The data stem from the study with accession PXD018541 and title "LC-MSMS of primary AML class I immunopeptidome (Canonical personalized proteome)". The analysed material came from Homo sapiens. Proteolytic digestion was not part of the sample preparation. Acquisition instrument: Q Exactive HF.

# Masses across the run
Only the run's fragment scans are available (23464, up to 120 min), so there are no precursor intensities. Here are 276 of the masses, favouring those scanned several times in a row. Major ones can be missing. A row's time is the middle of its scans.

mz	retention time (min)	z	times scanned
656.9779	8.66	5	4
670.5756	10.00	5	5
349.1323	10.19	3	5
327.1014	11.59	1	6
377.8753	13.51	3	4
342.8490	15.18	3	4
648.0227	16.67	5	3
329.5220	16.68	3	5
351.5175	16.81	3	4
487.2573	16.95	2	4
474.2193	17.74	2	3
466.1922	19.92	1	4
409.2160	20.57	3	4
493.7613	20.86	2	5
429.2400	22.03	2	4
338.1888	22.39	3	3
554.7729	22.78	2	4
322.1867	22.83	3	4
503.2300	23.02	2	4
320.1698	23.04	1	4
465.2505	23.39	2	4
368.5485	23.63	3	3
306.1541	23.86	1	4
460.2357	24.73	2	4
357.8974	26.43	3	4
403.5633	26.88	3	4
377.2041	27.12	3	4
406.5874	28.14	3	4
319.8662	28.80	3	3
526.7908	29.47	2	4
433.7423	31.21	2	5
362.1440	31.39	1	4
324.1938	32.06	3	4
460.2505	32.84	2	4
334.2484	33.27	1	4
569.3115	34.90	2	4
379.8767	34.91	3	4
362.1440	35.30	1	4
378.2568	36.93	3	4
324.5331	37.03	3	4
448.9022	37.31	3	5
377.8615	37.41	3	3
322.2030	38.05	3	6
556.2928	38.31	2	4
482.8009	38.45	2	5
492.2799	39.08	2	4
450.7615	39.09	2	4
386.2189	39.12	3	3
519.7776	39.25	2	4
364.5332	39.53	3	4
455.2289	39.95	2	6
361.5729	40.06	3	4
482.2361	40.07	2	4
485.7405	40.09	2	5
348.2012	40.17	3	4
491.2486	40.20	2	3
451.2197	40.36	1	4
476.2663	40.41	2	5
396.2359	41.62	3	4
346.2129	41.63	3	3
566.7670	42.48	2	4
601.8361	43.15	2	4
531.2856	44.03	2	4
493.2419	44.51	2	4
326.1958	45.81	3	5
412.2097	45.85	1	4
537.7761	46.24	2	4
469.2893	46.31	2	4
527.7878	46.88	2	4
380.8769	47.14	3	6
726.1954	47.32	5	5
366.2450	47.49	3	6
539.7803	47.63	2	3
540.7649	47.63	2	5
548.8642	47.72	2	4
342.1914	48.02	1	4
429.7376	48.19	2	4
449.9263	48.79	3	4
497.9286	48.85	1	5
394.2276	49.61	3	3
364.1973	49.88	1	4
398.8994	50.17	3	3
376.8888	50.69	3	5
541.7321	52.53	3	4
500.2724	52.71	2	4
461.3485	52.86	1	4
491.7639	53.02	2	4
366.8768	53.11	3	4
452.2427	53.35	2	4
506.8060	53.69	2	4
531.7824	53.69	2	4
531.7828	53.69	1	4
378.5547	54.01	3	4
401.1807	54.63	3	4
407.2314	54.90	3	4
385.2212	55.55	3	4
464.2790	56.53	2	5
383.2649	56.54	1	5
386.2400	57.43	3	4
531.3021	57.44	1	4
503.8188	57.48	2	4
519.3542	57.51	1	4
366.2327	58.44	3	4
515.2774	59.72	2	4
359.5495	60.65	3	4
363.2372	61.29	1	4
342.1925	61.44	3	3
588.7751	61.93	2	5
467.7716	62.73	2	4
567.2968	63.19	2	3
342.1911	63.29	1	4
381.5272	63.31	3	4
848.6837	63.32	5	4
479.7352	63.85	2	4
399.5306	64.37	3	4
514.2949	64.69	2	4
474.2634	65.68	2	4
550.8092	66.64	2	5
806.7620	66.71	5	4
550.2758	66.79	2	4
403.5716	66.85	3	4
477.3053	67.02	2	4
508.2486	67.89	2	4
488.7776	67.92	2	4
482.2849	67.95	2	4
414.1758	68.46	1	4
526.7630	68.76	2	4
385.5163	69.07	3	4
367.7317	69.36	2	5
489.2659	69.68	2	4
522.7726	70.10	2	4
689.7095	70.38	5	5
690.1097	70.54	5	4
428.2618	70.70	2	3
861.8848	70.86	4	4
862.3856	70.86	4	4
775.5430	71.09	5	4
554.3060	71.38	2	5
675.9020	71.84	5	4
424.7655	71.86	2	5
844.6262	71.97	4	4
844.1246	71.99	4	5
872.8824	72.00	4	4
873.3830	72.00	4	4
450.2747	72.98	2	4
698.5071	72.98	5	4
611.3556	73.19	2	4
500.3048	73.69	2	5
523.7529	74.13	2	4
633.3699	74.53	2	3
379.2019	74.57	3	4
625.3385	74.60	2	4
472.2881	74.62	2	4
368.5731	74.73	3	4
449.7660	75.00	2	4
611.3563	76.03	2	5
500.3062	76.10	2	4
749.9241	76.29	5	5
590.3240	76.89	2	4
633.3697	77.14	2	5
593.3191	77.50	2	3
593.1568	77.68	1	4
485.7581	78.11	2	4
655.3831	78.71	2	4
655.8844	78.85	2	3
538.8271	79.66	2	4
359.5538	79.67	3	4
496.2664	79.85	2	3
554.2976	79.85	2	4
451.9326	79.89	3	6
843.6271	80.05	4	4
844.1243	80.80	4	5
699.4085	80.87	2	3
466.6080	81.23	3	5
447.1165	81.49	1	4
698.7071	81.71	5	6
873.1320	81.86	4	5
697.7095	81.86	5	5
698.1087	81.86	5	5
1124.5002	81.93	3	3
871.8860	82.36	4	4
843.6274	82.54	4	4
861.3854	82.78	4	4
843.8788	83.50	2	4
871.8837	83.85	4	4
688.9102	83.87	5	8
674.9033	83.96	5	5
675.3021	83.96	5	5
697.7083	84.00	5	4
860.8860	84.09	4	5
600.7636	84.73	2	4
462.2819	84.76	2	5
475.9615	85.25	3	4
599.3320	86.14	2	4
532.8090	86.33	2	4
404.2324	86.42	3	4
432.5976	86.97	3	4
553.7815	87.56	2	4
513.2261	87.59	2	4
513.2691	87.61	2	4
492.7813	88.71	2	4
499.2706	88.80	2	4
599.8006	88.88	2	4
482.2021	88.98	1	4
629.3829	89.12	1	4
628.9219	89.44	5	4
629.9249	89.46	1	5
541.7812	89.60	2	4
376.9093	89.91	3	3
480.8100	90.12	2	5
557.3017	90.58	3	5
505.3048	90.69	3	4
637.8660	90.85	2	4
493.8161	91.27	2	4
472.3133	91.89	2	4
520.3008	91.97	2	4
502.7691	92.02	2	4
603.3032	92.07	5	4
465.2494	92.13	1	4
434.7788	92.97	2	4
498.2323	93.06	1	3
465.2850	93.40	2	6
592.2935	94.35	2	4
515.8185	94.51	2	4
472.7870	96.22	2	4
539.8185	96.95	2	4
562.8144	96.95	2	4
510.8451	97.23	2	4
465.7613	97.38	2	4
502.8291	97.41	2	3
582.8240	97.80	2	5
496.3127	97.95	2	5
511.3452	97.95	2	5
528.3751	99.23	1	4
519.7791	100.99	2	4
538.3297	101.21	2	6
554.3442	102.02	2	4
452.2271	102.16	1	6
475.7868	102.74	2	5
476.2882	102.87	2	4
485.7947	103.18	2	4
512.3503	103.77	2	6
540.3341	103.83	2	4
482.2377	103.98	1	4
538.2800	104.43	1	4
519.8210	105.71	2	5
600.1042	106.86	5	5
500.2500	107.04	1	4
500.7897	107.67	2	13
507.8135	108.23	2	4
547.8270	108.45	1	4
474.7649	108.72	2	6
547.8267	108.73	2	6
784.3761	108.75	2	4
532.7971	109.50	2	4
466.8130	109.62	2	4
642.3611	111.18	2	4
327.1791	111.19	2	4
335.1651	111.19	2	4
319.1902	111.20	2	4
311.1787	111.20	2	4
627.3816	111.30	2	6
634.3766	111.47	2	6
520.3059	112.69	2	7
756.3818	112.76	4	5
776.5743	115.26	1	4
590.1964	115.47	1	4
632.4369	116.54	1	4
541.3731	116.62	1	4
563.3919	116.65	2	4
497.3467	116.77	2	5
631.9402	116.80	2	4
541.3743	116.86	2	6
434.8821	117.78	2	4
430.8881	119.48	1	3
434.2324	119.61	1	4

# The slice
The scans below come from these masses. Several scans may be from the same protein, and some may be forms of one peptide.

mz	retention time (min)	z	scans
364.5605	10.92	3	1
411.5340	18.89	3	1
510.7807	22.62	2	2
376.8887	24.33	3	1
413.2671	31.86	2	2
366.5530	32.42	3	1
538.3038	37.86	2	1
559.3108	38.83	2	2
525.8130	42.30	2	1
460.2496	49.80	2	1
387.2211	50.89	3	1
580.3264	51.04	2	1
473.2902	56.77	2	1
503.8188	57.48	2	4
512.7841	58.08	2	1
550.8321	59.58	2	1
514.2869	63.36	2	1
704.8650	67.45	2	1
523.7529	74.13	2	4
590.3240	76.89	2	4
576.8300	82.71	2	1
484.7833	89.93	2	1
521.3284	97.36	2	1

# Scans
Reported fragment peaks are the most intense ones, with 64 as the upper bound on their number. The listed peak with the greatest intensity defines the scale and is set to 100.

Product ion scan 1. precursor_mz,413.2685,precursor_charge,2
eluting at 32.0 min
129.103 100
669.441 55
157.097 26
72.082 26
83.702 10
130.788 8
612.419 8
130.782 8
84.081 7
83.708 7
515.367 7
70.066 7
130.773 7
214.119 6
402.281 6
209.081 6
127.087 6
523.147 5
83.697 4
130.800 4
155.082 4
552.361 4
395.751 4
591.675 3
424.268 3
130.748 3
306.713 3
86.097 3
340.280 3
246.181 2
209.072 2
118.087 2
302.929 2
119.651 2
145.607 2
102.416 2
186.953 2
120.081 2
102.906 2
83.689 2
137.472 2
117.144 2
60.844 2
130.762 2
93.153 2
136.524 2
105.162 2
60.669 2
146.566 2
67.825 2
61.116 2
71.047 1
Marked peaks: y1 +V 118.09 | y2 +K 246.18 | y3 +R 402.28 | y4 +I 515.37 | y5 +P 612.42 | y5++ 306.71 | y6 +G 669.44 | b2 +GV 157.10 | b3 +G 214.12 | a2 129.10 | internal GP-CO 127.09 | internal GP 155.08 | internal GPIR 424.27 | immonium P 70.07 | immonium V 72.08 | immonium K-NH3 84.08 | immonium L/I 86.10
Proposed peptide: GVGPIRKV, 0.99

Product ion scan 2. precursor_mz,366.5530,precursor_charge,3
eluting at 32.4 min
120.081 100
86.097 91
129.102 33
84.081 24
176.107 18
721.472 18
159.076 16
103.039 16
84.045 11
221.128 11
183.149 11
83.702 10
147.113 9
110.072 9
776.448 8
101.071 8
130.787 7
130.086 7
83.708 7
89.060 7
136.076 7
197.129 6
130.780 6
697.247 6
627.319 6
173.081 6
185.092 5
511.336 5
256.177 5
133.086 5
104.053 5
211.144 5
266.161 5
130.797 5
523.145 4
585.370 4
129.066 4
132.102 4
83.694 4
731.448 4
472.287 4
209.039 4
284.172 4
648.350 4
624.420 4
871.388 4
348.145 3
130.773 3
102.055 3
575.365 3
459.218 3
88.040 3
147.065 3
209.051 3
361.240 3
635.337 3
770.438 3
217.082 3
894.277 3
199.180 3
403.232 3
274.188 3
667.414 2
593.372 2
Marked peaks: y1 +K 147.11 | y2 +H 284.17 | y4 +KV 511.34 | y5 +L 624.42 | y6 +P 721.47 | y6++ 361.24 | y1-H2O 129.10 | y1-NH3 130.09 | y2-H2O 266.16 | a2 221.13 | internal GA-CO 101.07 | internal GA 129.07 | internal TG 159.08 | internal PL-CO 183.15 | internal PL 211.14 | internal PLKVH 575.37 | immonium K-NH3 84.08 | immonium L/I 86.10 | immonium H 110.07 | immonium F 120.08
Proposed peptide: FTGAPLKVHK, 0.95

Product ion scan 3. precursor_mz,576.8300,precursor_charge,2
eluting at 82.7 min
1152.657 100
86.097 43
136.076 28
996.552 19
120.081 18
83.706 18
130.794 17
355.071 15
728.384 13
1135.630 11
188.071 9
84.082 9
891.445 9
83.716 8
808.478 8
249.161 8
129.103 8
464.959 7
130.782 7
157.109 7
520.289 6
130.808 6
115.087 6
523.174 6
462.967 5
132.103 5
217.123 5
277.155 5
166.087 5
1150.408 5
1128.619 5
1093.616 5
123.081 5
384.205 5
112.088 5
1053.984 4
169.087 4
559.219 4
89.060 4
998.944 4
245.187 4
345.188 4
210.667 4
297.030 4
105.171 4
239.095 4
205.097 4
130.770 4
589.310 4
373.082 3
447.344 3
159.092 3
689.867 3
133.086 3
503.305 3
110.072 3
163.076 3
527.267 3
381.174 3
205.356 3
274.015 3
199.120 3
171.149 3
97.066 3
Marked peaks: y1 +L 132.10 | y2 +L 245.19 | y6 808.48 | y8 +ST 996.55 | b3 +RST 345.19 | b5 +PF 589.31 | b6-NH3 728.38 | b7-NH3 891.45 | precursor 1152.66 | immonium L/I 86.10 | immonium R-NH3 112.09 | immonium F 120.08 | immonium Y 136.08
Proposed peptide: RSTPFRYLL, 0.99

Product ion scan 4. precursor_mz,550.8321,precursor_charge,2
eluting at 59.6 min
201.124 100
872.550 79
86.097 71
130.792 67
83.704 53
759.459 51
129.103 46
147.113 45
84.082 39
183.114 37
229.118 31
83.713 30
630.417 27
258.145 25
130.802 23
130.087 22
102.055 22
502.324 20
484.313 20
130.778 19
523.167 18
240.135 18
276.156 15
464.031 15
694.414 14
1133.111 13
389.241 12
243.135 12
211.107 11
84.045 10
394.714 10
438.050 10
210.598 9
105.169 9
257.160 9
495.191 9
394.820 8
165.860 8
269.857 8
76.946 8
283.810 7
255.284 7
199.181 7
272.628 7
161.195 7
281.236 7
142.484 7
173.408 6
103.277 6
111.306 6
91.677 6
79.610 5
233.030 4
Marked peaks: y1 +K 147.11 | y2 +E 276.16 | y3 +I 389.24 | y4 +L 502.32 | y5 +K 630.42 | y6 +E 759.46 | y7 +L 872.55 | b2 +EV 229.12 | y1-H2O 129.10 | y1-NH3 130.09 | y2-H2O 258.15 | y4-H2O 484.31 | b2-H2O 211.11 | b6-H2O 694.41 | a1 102.06 | a2 201.12 | internal LE 243.14 | immonium E-H2O 84.05 | immonium K-NH3 84.08 | immonium L/I 86.10
Proposed peptide: EVLEKLIEK, 0.99

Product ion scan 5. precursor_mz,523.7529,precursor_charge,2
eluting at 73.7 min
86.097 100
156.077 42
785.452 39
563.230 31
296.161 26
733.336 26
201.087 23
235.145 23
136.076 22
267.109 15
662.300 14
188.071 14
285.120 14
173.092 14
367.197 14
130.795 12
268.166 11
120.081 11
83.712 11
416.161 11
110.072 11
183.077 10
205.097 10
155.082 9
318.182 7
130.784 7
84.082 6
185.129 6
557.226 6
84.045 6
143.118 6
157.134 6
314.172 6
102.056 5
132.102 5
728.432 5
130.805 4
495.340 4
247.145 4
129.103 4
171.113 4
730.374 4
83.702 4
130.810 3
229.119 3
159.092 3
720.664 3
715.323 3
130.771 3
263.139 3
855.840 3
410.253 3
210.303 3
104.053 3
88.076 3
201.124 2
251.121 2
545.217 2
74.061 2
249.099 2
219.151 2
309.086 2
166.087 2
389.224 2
Marked peaks: y1 +H 156.08 | y2 +E 285.12 | y3 +M 416.16 | y4 +F 563.23 | y5 +V 662.30 | y6 +A 733.34 | b2 +EA 201.09 | b3 +I 314.17 | y2-H2O 267.11 | y4-H2O 545.22 | y6-H2O 715.32 | b2-H2O 183.08 | b3-H2O 296.16 | b4-H2O 367.20 | a1 102.06 | a2 173.09 | internal AV-CO 143.12 | internal AI-CO 157.13 | internal AV 171.11 | internal AI 185.13 | internal VF-CO 219.15 | internal VF 247.15 | internal AVF 318.18 | immonium E-H2O 84.05 | immonium L/I 86.10 | immonium M 104.05 | immonium H 110.07 | immonium F 120.08
Proposed peptide: EAIAVFMEH, 0.99

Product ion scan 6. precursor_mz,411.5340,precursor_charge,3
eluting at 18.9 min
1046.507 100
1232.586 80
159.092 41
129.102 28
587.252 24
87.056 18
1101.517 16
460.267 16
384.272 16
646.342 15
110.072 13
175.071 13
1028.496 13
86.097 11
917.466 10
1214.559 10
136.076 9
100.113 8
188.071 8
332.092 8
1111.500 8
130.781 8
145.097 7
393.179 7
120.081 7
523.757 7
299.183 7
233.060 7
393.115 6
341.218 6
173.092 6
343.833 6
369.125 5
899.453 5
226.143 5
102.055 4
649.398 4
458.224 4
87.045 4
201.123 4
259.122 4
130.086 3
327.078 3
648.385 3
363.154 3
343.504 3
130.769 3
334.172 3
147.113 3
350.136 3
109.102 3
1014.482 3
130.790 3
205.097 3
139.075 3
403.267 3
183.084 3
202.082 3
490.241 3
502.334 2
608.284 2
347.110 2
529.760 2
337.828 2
Marked peaks: y1 +W 205.10 | y3 +RE 490.24 | y4 +R 646.34 | y6 +RD 917.47 | b2 +NS 202.08 | b5 +NRD 587.25 | b7 +RR 899.45 | b8 +E 1028.50 | y7-NH3 1014.48 | y8-NH3 1101.52 | a1 87.06 | precursor 1232.59 | immonium E 102.06 | immonium W 159.09
Proposed peptide: NSNRDRREW, 0.99

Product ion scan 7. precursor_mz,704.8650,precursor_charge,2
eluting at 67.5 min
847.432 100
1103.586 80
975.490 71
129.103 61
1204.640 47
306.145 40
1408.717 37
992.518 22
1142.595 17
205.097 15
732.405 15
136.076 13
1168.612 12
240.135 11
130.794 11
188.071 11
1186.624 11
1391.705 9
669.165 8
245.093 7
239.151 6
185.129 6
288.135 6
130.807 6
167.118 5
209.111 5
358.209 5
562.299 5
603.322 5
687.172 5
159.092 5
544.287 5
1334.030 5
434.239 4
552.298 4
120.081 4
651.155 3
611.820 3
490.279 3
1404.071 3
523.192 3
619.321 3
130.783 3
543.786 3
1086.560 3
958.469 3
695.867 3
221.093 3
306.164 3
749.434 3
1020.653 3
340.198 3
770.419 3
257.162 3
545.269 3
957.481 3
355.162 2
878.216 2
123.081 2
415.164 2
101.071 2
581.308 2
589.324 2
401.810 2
Marked peaks: y1 +W 205.10 | y2 +T 306.15 | y3 +K 434.24 | y4 +Q 562.30 | b2 +YG 221.09 | b4 +IR 490.28 | b5 +E 619.32 | b6 +L 732.41 | b7 +D 847.43 | b8 +Q 975.49 | b9 +K 1103.59 | b9++ 552.30 | b10 +T 1204.64 | y2-H2O 288.14 | y4-H2O 544.29 | y4-NH3 545.27 | b8-H2O 957.48 | b8-NH3 958.47 | b9-NH3 1086.56 | b9-NH3++ 543.79 | b10-H2O 1186.62 | precursor-H2O++ 695.87 | precursor 1408.72 | internal QK 257.16 | internal QKT-H2O 340.20 | internal QKT 358.21 | immonium Q 101.07 | immonium Y 136.08 | immonium W 159.09
Proposed peptide: YGIRELDQKTW, 0.99

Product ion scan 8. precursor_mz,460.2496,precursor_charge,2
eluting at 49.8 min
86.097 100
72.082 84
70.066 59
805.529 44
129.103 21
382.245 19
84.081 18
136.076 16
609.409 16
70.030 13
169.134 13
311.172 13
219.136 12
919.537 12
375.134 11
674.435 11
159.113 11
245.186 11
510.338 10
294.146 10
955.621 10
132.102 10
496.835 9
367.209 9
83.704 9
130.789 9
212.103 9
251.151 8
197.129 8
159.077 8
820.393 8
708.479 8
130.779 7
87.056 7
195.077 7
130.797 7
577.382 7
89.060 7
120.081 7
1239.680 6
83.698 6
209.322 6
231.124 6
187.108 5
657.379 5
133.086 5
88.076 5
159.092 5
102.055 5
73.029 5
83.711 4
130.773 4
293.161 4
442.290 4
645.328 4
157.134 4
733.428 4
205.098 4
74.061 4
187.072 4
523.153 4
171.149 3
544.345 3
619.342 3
Marked peaks: no assignments
Proposed peptide: unidentified
Some peaks fit a peptide that may have been co-isolated: NPVVKHLL (2+, m/z 460.29): y1 132.10 | b2 212.10 | y2 245.19 | b3 311.17 | y3 382.25 | y4 510.34 | y5 609.41 | y6 708.48 | y7 805.53

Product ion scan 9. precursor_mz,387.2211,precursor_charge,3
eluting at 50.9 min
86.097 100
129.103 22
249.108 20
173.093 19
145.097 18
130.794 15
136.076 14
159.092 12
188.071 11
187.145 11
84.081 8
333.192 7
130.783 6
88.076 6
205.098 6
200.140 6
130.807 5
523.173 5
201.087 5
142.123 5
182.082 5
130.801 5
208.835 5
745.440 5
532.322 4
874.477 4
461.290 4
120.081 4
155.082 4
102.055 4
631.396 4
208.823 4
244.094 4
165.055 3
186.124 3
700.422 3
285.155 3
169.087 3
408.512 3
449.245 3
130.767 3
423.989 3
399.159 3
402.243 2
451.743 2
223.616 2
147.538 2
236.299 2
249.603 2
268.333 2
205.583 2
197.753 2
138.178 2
Marked peaks: y1 +W 205.10 | y2 +K 333.19 | y3 +K 461.29 | y4 +A 532.32 | y5 +V 631.40 | y6 +N 745.44 | y7 +E 874.48 | a2 187.15 | internal NVA 285.16 | immonium K-NH3 84.08 | immonium L/I 86.10 | immonium E 102.06 | immonium W 159.09
Proposed peptide: ITAENVAKKW, 0.99

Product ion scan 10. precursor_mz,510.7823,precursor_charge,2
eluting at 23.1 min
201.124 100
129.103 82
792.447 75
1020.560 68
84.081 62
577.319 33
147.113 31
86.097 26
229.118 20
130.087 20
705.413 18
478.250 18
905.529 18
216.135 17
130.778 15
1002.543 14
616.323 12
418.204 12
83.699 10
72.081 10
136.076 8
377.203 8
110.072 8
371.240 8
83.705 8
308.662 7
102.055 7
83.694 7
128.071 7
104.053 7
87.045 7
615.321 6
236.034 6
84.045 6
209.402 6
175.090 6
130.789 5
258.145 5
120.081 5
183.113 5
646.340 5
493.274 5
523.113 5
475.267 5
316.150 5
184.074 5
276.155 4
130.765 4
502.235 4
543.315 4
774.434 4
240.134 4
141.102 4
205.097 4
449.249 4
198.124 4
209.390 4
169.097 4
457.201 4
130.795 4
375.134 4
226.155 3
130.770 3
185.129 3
Marked peaks: y1 +K 147.11 | y2 +E 276.16 | y3 +T 377.20 | y4 +T 478.25 | y5 +V 577.32 | y6 +K 705.41 | y7 +S 792.45 | y8 +L 905.53 | b2 +DL 229.12 | b3 +S 316.15 | b5 +KV 543.32 | y1-H2O 129.10 | y1-NH3 130.09 | y2-H2O 258.15 | y7-H2O 774.43 | a2 201.12 | precursor 1020.56 | internal SK-H2O 198.12 | internal SK 216.14 | immonium V 72.08 | immonium E-H2O 84.05 | immonium K-NH3 84.08 | immonium L/I 86.10 | immonium E 102.06
Proposed peptide: DLSKVTTEK, 0.99

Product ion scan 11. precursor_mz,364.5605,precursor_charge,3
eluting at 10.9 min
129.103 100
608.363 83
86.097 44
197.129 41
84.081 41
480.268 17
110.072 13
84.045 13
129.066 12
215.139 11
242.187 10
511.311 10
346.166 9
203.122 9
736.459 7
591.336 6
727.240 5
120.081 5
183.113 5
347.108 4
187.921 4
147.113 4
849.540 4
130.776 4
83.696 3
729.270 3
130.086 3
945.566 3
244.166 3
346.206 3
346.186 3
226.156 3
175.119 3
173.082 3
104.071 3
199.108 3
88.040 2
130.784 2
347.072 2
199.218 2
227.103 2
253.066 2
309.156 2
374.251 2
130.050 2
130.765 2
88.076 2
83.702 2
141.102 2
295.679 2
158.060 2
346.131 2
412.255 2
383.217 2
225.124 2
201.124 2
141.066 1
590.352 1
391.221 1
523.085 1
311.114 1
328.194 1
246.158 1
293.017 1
Marked peaks: y1 +K 147.11 | y3 +RA 374.25 | y4 +H 511.31 | y5 +P 608.36 | y6 +K 736.46 | y6+++ 246.16 | y7 +L 849.54 | b8 945.57 | y1-H2O 129.10 | y1-NH3 130.09 | y2-NH3 201.12 | y5-NH3 591.34 | b2-H2O 225.12 | a2 215.14 | internal PHR 391.22 | immonium E-H2O 84.05 | immonium K-NH3 84.08 | immonium L/I 86.10 | immonium H 110.07
Proposed peptide: EILKPHRAK, 0.99

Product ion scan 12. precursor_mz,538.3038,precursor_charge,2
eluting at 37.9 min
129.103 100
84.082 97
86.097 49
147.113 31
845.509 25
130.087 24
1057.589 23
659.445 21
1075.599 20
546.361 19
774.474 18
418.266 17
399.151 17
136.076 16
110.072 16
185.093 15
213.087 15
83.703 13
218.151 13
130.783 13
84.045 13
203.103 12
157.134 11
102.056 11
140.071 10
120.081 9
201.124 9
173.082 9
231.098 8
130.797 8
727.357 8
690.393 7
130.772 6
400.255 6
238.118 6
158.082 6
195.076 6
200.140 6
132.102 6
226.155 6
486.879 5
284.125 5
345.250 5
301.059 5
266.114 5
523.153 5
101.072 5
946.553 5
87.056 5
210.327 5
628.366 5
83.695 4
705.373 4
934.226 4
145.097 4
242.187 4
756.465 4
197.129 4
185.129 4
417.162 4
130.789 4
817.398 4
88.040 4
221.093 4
Marked peaks: y1 +K 147.11 | y2 +A 218.15 | y4 +SL 418.27 | y5 +K 546.36 | y6 +L 659.45 | y7 +D 774.47 | y8 +A 845.51 | y9 +T 946.55 | b2 +ET 231.10 | b4 +AD 417.16 | y1-H2O 129.10 | y1-NH3 130.09 | y2-H2O 200.14 | y2-NH3 201.12 | y4-H2O 400.26 | y7-H2O 756.47 | b2-H2O 213.09 | b3-H2O 284.13 | b4-H2O 399.15 | b7-H2O 727.36 | a1 102.06 | a2 203.10 | precursor 1075.60 | immonium E-H2O 84.05 | immonium K-NH3 84.08 | immonium L/I 86.10 | immonium D 88.04
Proposed peptide: ETADLKSLAK, 0.99

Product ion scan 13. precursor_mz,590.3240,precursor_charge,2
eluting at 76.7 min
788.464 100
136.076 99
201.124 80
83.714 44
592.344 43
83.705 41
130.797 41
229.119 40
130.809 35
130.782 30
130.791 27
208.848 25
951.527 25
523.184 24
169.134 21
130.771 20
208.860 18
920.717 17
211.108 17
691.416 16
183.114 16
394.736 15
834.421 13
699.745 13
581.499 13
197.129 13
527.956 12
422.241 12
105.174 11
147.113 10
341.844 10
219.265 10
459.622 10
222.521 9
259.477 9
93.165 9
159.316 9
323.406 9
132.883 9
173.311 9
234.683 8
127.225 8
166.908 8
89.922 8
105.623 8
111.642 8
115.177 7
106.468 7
Marked peaks: y1 +K 147.11 | y3 +FQ 422.24 | y5 +GI 592.34 | y6 +V 691.42 | y7 +P 788.46 | y7++ 394.74 | y8 +Y 951.53 | b2 +EV 229.12 | b2-H2O 211.11 | a2 201.12 | internal PV-CO 169.13 | internal PV 197.13 | immonium Y 136.08
Proposed peptide: EVYPVGIFQK, 0.99

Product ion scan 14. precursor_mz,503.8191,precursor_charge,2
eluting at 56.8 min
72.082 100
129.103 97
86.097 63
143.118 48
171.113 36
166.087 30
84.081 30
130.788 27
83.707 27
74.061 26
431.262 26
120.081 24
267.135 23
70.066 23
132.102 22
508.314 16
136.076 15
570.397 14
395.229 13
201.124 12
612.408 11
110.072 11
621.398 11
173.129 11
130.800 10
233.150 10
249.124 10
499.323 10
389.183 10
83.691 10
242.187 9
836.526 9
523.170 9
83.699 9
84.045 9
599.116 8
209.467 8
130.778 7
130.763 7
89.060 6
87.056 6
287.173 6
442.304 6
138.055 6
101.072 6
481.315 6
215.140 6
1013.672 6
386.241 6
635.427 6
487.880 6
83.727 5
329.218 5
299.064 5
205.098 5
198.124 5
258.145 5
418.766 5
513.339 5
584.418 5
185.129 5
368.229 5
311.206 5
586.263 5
Marked peaks: y1 +F 166.09 | y2 +T 267.14 | y3 +K 395.23 | y4 +L 508.31 | y5 +I 621.40 | y5++ 311.21 | y7 +SK 836.53 | y7++ 418.77 | b2 +VA 171.11 | b3 +S 258.15 | b4 +K 386.24 | b5 +I 499.32 | b6 +L 612.41 | y2-H2O 249.12 | b4-H2O 368.23 | b5-H2O 481.32 | a2 143.12 | a6 584.42 | internal KI 242.19 | internal ASK 287.17 | internal SKI 329.22 | internal SKIL 442.30 | immonium V 72.08 | immonium T 74.06 | immonium K-NH3 84.08 | immonium L/I 86.10 | immonium F 120.08
Proposed peptide: VASKILKTF, 0.99

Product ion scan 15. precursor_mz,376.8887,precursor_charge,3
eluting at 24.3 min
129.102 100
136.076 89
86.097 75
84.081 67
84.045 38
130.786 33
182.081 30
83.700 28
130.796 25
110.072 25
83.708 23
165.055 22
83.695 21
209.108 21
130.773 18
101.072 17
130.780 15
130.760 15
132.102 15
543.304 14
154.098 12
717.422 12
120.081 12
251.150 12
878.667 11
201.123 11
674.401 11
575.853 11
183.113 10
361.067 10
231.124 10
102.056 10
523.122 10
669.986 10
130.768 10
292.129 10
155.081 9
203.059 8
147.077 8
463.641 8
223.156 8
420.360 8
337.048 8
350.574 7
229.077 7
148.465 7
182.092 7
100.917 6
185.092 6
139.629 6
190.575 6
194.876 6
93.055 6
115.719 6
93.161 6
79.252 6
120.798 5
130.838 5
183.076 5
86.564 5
Marked peaks: no assignments
Proposed peptide: no reliable match

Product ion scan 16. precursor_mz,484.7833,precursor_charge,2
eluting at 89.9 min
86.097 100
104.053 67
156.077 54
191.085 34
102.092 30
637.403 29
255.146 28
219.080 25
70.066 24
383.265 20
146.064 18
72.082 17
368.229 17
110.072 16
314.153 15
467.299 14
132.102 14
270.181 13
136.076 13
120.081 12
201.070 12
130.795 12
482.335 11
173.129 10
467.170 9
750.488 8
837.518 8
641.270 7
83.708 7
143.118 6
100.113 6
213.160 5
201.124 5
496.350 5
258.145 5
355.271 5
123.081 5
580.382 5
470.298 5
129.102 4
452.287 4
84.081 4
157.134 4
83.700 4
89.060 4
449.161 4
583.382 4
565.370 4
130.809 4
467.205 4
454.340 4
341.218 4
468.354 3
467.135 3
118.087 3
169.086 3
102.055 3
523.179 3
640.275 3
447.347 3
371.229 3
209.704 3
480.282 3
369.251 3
Marked peaks: y1 +H 156.08 | y2 +V 255.15 | y3 +L 368.23 | y4 +V 467.30 | y5 +L 580.38 | y6 +G 637.40 | y7 +L 750.49 | y8 +S 837.52 | b2 +MS 219.08 | b2-H2O 201.07 | b3-H2O 314.15 | a2 191.09 | internal SL-CO 173.13 | internal SL 201.12 | internal LV 213.16 | internal SLG 258.15 | internal GLV 270.18 | internal SLGL 371.23 | internal LGLV 383.27 | immonium V 72.08 | immonium L/I 86.10 | immonium M 104.05 | immonium H 110.07
Proposed peptide: MSLGLVLVH, 0.99

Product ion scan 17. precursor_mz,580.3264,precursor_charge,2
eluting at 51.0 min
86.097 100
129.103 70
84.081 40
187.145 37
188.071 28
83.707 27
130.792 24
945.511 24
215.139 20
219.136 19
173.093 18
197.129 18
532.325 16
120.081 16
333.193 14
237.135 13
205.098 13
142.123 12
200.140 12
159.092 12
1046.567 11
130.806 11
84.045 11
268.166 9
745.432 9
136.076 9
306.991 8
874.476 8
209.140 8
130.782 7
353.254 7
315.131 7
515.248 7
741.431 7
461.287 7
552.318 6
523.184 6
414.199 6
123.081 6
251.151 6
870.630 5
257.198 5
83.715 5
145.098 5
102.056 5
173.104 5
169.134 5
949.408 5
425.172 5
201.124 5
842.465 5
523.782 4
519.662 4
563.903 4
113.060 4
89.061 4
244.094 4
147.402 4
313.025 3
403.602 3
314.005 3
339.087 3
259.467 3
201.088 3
Same neutral mass as scan 9, at another charge and at about the same time. The peaks in common include scan 9's y1, y2, y3, y4, y6 and y7.
Marked peaks: y1 +W 205.10 | y2 +K 333.19 | y3 +K 461.29 | y4 +A 532.33 | y6 +NV 745.43 | y7 +E 874.48 | y8 +A 945.51 | y9 +T 1046.57 | y9++ 523.78 | b2 +IT 215.14 | b2-H2O 197.13 | b3-H2O 268.17 | a2 187.15 | internal AEN 315.13 | internal AENV 414.20 | immonium E-H2O 84.05 | immonium K-NH3 84.08 | immonium L/I 86.10 | immonium E 102.06 | immonium W 159.09
Proposed peptide: ITAENVAKKW, 0.99

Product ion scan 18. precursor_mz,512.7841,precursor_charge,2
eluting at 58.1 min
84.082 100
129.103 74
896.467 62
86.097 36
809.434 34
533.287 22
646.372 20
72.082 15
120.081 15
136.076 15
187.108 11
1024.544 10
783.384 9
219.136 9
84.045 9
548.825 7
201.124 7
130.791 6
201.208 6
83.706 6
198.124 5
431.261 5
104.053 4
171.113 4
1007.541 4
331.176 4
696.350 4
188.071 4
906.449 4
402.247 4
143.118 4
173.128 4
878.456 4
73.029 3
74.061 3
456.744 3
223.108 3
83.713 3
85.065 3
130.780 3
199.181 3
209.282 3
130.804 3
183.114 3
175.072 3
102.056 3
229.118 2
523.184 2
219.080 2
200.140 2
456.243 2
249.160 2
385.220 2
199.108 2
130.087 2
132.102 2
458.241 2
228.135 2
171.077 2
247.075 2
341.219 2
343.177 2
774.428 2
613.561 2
Marked peaks: y1 +L 132.10 | y3 +NR 402.25 | y4 +M 533.29 | y5 +L 646.37 | y6 +Y 809.43 | y7 +S 896.47 | y3-NH3 385.22 | y7-H2O 878.46 | b2-H2O 198.12 | b2-NH3 199.11 | immonium K-NH3 84.08 | immonium L/I 86.10 | immonium M 104.05 | immonium Y 136.08
Proposed peptide: KSYLMNRL, 0.99

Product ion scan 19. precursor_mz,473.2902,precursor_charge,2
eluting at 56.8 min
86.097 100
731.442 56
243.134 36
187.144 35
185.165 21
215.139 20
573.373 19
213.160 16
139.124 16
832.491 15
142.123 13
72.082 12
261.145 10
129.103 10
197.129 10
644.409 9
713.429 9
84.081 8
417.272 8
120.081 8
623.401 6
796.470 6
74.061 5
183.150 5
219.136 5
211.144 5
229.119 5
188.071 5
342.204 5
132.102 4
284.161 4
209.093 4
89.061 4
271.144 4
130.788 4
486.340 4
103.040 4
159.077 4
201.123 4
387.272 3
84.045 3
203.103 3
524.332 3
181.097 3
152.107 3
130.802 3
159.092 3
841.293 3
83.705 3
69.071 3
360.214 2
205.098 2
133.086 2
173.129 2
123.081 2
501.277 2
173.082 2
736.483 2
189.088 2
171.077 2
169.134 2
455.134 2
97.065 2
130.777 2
Marked peaks: y3 +RLV 387.27 | y4 +V 486.34 | y5 +S 573.37 | y6 +A 644.41 | y7 +S 731.44 | y8 +T 832.49 | b2 +IT 215.14 | y2-H2O 213.16 | y7-H2O 713.43 | b2-H2O 197.13 | b3-H2O 284.16 | a2 187.14 | internal SA 159.08 | internal TS-H2O 171.08 | internal TS 189.09 | immonium V 72.08 | immonium T 74.06 | immonium L/I 86.10
Proposed peptide: ITSASVRLV, 0.99

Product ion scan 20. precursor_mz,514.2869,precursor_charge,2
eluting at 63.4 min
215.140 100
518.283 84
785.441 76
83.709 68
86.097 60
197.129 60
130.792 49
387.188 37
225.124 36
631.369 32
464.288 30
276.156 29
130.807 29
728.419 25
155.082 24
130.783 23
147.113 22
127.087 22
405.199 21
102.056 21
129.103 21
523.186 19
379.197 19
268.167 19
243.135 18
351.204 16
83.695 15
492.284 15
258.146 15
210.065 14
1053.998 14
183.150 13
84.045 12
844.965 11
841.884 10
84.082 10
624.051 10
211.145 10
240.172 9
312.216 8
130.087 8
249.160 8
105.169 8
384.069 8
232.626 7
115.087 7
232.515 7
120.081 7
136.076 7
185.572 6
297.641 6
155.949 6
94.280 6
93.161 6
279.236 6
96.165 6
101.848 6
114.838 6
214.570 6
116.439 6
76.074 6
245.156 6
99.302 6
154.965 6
Marked peaks: y1 +K 147.11 | y2 +E 276.16 | y3 +E 405.20 | y4 +L 518.28 | y5 +L 631.37 | y6 +P 728.42 | y7 +G 785.44 | b2 +EL 243.14 | y1-H2O 129.10 | y1-NH3 130.09 | y2-H2O 258.15 | y3-H2O 387.19 | b2-H2O 225.12 | b4-H2O 379.20 | b5-H2O 492.28 | a1 102.06 | a2 215.14 | internal GP-CO 127.09 | internal GP 155.08 | internal PL-CO 183.15 | internal PL 211.15 | internal LGP 268.17 | immonium E-H2O 84.05 | immonium K-NH3 84.08 | immonium L/I 86.10
Proposed peptide: ELGPLLEEK, 0.99

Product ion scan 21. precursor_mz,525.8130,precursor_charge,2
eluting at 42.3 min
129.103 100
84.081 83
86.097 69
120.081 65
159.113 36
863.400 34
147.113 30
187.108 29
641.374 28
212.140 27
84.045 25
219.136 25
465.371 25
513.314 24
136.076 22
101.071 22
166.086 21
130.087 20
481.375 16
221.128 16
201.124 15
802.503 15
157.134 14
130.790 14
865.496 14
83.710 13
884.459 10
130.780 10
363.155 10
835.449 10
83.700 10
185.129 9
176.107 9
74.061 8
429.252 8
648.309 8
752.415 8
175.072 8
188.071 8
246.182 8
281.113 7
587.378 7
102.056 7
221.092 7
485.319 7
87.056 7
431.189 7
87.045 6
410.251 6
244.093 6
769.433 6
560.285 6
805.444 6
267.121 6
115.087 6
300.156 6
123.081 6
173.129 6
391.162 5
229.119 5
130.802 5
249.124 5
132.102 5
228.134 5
Marked peaks: y1 +K 147.11 | y2 +V 246.18 | y5 +ELV 587.38 | y7 +SK 802.50 | b2 +FT 249.12 | b7 805.44 | y1-H2O 129.10 | y1-NH3 130.09 | a2 221.13 | immonium T 74.06 | immonium E-H2O 84.05 | immonium K-NH3 84.08 | immonium L/I 86.10 | immonium E 102.06 | immonium F 120.08
Proposed peptide: FTSKELVVK, 0.99

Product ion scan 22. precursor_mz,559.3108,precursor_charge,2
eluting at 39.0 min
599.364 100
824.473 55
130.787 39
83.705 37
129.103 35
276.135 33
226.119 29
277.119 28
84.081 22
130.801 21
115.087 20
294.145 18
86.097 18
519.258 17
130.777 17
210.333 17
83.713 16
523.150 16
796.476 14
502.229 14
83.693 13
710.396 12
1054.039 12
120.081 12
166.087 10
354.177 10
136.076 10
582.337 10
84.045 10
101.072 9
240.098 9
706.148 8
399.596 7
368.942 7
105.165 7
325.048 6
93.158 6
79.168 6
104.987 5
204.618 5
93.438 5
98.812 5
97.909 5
Marked peaks: y1 +F 166.09 | y2 +Q 294.15 | y4 +PQ 519.26 | b5 599.36 | b7 +PQ 824.47 | y2-H2O 276.14 | y2-NH3 277.12 | y4-NH3 502.23 | b5-NH3 582.34 | a7 796.48 | internal PQQ 354.18 | immonium Q-NH3 84.05 | immonium K-NH3 84.08 | immonium L/I 86.10 | immonium Q 101.07 | immonium F 120.08
Proposed peptide: RSKLNPQQF, 0.90

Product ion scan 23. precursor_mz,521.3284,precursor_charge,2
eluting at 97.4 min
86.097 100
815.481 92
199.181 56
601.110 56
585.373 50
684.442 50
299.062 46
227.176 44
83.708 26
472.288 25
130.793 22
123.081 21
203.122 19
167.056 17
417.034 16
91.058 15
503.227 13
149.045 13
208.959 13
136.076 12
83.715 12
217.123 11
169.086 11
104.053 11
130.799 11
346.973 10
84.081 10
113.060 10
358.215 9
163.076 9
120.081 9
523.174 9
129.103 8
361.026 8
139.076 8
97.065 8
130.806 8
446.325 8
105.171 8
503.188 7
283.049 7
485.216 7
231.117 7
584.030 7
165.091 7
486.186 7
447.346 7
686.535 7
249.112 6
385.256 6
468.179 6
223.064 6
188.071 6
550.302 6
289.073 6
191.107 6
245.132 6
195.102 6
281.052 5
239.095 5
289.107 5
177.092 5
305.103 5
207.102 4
Marked peaks: y3 +PRL 385.26 | y4 +S 472.29 | y5 +L 585.37 | y6 +V 684.44 | y7 +M 815.48 | b2 +LL 227.18 | b3 +M 358.22 | a2 199.18 | internal MV-CO 203.12 | internal MV 231.12 | internal LM 245.13 | immonium L/I 86.10 | immonium M 104.05
Proposed peptide: LLMVLSPRL, 0.99

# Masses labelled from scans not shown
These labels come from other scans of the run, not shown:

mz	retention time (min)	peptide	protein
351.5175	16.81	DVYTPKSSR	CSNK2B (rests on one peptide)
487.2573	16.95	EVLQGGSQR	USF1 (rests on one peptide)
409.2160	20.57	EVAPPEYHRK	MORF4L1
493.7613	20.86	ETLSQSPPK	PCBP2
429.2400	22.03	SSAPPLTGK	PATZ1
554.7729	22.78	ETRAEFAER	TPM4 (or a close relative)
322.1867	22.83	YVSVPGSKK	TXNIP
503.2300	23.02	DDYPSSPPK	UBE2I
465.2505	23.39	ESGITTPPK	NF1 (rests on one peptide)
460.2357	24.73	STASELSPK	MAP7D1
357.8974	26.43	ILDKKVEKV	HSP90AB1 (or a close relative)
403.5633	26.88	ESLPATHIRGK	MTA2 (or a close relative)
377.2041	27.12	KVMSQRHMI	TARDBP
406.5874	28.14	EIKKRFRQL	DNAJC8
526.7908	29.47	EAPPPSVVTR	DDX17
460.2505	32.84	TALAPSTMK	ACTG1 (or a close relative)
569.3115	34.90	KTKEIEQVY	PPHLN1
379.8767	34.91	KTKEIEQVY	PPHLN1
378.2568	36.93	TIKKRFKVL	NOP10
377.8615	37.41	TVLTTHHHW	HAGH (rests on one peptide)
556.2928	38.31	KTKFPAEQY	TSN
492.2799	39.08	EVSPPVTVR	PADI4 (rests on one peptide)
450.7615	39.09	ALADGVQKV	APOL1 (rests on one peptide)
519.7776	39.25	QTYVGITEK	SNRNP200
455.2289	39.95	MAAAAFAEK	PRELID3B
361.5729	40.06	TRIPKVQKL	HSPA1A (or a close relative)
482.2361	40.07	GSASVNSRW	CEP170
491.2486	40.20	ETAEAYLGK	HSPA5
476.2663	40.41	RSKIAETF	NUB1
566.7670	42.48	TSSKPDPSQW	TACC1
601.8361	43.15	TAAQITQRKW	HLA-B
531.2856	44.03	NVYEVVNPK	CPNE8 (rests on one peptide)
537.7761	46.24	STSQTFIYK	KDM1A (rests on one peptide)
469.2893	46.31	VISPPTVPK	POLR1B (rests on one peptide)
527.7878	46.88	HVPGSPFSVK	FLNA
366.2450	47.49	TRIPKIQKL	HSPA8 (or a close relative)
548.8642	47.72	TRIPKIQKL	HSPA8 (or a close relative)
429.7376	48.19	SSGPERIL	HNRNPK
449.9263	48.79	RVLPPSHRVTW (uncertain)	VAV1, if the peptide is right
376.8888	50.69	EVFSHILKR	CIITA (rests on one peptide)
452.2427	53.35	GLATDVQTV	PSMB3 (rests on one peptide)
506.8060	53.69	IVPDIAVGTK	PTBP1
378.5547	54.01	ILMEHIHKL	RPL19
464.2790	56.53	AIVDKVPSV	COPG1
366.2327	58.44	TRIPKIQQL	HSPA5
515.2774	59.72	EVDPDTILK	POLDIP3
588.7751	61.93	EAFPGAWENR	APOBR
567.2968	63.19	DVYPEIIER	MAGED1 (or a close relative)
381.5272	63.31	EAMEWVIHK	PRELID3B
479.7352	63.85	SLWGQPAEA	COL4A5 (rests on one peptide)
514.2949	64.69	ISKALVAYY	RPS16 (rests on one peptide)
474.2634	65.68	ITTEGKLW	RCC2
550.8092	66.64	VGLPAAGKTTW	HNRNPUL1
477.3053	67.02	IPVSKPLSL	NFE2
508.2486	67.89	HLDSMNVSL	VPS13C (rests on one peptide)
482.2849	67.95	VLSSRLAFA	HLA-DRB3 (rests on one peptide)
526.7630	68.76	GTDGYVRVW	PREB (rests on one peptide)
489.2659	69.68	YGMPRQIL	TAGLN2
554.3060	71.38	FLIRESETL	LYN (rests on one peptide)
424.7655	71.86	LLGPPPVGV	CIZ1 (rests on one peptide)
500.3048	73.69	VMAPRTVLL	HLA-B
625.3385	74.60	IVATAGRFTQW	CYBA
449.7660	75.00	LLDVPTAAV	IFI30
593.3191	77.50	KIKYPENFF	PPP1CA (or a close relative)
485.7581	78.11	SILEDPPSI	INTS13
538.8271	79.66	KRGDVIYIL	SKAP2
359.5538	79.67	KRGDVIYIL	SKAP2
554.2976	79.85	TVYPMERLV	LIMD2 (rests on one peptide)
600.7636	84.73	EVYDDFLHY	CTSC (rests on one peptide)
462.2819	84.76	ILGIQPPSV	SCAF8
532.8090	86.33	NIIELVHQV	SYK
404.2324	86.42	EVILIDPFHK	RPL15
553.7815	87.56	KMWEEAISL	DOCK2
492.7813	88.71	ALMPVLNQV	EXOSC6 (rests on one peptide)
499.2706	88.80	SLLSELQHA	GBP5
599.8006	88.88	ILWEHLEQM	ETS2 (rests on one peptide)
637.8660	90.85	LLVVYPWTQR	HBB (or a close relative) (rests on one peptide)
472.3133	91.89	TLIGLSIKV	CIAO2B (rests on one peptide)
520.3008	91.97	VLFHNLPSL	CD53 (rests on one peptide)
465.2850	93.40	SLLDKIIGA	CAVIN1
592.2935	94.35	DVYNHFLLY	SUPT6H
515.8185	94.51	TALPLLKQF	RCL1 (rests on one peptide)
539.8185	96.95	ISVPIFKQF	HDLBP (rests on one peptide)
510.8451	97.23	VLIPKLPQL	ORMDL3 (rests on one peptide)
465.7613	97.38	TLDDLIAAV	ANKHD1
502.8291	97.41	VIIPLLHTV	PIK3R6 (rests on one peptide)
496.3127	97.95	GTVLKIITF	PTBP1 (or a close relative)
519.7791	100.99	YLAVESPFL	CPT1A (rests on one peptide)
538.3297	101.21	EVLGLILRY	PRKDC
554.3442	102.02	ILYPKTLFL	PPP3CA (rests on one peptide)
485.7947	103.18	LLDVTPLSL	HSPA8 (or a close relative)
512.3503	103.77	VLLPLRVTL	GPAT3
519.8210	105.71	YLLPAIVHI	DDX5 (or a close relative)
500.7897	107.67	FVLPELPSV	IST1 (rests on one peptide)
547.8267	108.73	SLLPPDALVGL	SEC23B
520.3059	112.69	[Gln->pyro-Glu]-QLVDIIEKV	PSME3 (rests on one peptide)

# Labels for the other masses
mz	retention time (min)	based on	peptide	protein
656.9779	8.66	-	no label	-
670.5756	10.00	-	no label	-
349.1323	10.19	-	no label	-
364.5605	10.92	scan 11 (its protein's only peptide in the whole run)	EILKPHRAK	ZNF79 (rests on one peptide)
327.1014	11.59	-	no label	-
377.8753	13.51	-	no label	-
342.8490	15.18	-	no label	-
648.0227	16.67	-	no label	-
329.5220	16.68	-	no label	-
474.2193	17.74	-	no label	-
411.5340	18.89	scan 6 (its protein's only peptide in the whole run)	NSNRDRREW	SCAF4 (rests on one peptide)
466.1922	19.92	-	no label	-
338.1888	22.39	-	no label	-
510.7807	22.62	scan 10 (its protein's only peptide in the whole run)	DLSKVTTEK	UPF2 (rests on one peptide)
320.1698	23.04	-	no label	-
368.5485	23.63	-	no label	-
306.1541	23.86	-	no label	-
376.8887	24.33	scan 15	no label	-
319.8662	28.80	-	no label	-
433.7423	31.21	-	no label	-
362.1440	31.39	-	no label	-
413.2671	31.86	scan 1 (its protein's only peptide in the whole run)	GVGPIRKV	GOPC (rests on one peptide)
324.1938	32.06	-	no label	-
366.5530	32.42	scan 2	FTGAPLKVHK	MTX1
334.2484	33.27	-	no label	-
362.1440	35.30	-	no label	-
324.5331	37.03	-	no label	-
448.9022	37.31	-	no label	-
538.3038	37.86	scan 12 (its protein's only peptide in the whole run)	ETADLKSLAK	PPARA (rests on one peptide)
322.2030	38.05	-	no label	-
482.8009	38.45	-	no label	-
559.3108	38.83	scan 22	RSKLNPQQF	STT3A
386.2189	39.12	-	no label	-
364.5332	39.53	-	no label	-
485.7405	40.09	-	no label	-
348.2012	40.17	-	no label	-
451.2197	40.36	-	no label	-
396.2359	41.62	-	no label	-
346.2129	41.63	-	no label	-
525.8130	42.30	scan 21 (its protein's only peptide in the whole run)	FTSKELVVK	NEMP2 (rests on one peptide)
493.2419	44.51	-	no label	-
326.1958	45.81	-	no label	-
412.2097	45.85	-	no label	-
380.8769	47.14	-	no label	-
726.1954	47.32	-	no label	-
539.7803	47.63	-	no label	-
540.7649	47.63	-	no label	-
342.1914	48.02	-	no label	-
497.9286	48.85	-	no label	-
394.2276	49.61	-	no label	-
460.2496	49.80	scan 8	no label	-
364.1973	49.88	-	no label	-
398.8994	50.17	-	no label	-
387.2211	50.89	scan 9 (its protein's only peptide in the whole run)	ITAENVAKKW	ACAT2 (rests on one peptide)
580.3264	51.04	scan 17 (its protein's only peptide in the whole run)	ITAENVAKKW	ACAT2 (rests on one peptide)
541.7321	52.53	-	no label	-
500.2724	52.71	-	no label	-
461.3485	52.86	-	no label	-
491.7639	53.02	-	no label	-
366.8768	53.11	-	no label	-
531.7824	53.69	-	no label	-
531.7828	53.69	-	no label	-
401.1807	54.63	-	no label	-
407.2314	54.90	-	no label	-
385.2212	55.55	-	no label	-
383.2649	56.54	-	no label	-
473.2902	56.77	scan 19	ITSASVRLV	DDB1
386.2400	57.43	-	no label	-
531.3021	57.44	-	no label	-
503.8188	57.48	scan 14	VASKILKTF	LRIF1
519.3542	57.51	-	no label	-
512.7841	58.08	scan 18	KSYLMNRL	GBP4
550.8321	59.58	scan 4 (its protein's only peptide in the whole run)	EVLEKLIEK	DPM1 (rests on one peptide)
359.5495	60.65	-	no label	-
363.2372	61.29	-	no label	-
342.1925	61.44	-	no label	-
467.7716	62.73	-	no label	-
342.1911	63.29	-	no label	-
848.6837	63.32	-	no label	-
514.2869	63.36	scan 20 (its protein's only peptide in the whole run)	ELGPLLEEK	ADIPOR1 (rests on one peptide)
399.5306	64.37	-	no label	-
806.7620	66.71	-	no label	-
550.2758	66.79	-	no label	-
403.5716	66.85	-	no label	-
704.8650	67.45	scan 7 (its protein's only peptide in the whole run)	YGIRELDQKTW	CEBPZOS (rests on one peptide)
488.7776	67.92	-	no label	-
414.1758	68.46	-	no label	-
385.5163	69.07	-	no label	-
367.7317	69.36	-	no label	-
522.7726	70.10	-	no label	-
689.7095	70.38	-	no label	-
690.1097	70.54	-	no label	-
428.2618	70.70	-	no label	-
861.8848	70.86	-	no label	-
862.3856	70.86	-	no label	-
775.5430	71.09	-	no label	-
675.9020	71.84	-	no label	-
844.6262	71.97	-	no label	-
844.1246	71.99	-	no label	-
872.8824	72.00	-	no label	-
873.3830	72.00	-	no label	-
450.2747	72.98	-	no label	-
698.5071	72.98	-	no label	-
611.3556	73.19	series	probably an ethoxylated polymer, in a series 44.026 Da apart in neutral mass	-
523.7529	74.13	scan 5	EAIAVFMEH	GBP4
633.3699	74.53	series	probably an ethoxylated polymer, in a series 44.026 Da apart in neutral mass	-
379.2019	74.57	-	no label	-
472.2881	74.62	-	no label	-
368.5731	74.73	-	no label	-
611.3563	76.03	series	probably an ethoxylated polymer, in a series 44.026 Da apart in neutral mass	-
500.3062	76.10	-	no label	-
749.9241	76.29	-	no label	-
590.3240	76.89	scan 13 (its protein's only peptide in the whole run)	EVYPVGIFQK	MAD2L2 (rests on one peptide)
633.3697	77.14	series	probably an ethoxylated polymer, in a series 44.026 Da apart in neutral mass	-
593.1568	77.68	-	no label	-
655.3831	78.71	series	probably an ethoxylated polymer, in a series 44.026 Da apart in neutral mass	-
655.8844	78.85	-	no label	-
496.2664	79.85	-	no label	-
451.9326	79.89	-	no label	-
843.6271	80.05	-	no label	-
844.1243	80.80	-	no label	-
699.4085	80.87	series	probably an ethoxylated polymer, in a series 44.026 Da apart in neutral mass	-
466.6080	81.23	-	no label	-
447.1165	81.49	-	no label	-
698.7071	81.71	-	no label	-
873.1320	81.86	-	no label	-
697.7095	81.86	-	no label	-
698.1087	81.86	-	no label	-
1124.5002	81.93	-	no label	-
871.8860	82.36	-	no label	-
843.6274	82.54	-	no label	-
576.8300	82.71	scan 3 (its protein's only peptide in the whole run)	RSTPFRYLL	PSMG2 (rests on one peptide)
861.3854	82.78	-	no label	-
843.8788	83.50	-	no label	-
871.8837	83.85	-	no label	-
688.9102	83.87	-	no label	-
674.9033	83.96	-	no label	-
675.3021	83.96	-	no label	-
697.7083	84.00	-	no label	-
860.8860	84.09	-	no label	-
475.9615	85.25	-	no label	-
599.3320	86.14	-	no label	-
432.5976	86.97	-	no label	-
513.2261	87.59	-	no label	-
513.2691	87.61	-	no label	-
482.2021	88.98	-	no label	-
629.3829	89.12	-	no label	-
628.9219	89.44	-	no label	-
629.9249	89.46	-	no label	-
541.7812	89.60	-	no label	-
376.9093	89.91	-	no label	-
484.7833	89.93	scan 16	MSLGLVLVH	HMGCR
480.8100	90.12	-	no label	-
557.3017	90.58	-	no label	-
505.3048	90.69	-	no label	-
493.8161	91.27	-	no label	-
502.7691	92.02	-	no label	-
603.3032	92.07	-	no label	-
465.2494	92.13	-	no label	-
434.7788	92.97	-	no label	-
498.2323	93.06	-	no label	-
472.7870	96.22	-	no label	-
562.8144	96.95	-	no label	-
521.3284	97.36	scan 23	LLMVLSPRL	CLTC
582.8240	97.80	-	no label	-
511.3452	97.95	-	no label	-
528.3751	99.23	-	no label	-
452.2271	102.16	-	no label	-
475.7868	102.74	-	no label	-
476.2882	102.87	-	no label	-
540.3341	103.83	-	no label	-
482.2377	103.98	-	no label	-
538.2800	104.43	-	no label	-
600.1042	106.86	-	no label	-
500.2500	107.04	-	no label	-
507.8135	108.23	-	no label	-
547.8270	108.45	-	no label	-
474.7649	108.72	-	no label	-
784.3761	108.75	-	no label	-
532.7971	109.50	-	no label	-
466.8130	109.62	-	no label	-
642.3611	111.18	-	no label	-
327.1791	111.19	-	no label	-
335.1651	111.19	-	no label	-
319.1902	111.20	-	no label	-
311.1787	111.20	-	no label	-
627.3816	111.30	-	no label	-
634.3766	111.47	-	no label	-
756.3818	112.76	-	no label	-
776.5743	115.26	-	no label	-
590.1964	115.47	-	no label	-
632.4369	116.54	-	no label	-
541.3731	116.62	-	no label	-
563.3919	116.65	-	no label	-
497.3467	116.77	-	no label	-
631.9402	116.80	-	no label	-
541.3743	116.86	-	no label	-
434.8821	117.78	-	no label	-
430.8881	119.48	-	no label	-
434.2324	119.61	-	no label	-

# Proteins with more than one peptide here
- Scans 5 and 18: 2 peptides of Guanylate-binding protein 4 (GBP4, Q96PP9). These scans cover residues 66-73 and 377-385 of its 640 residues.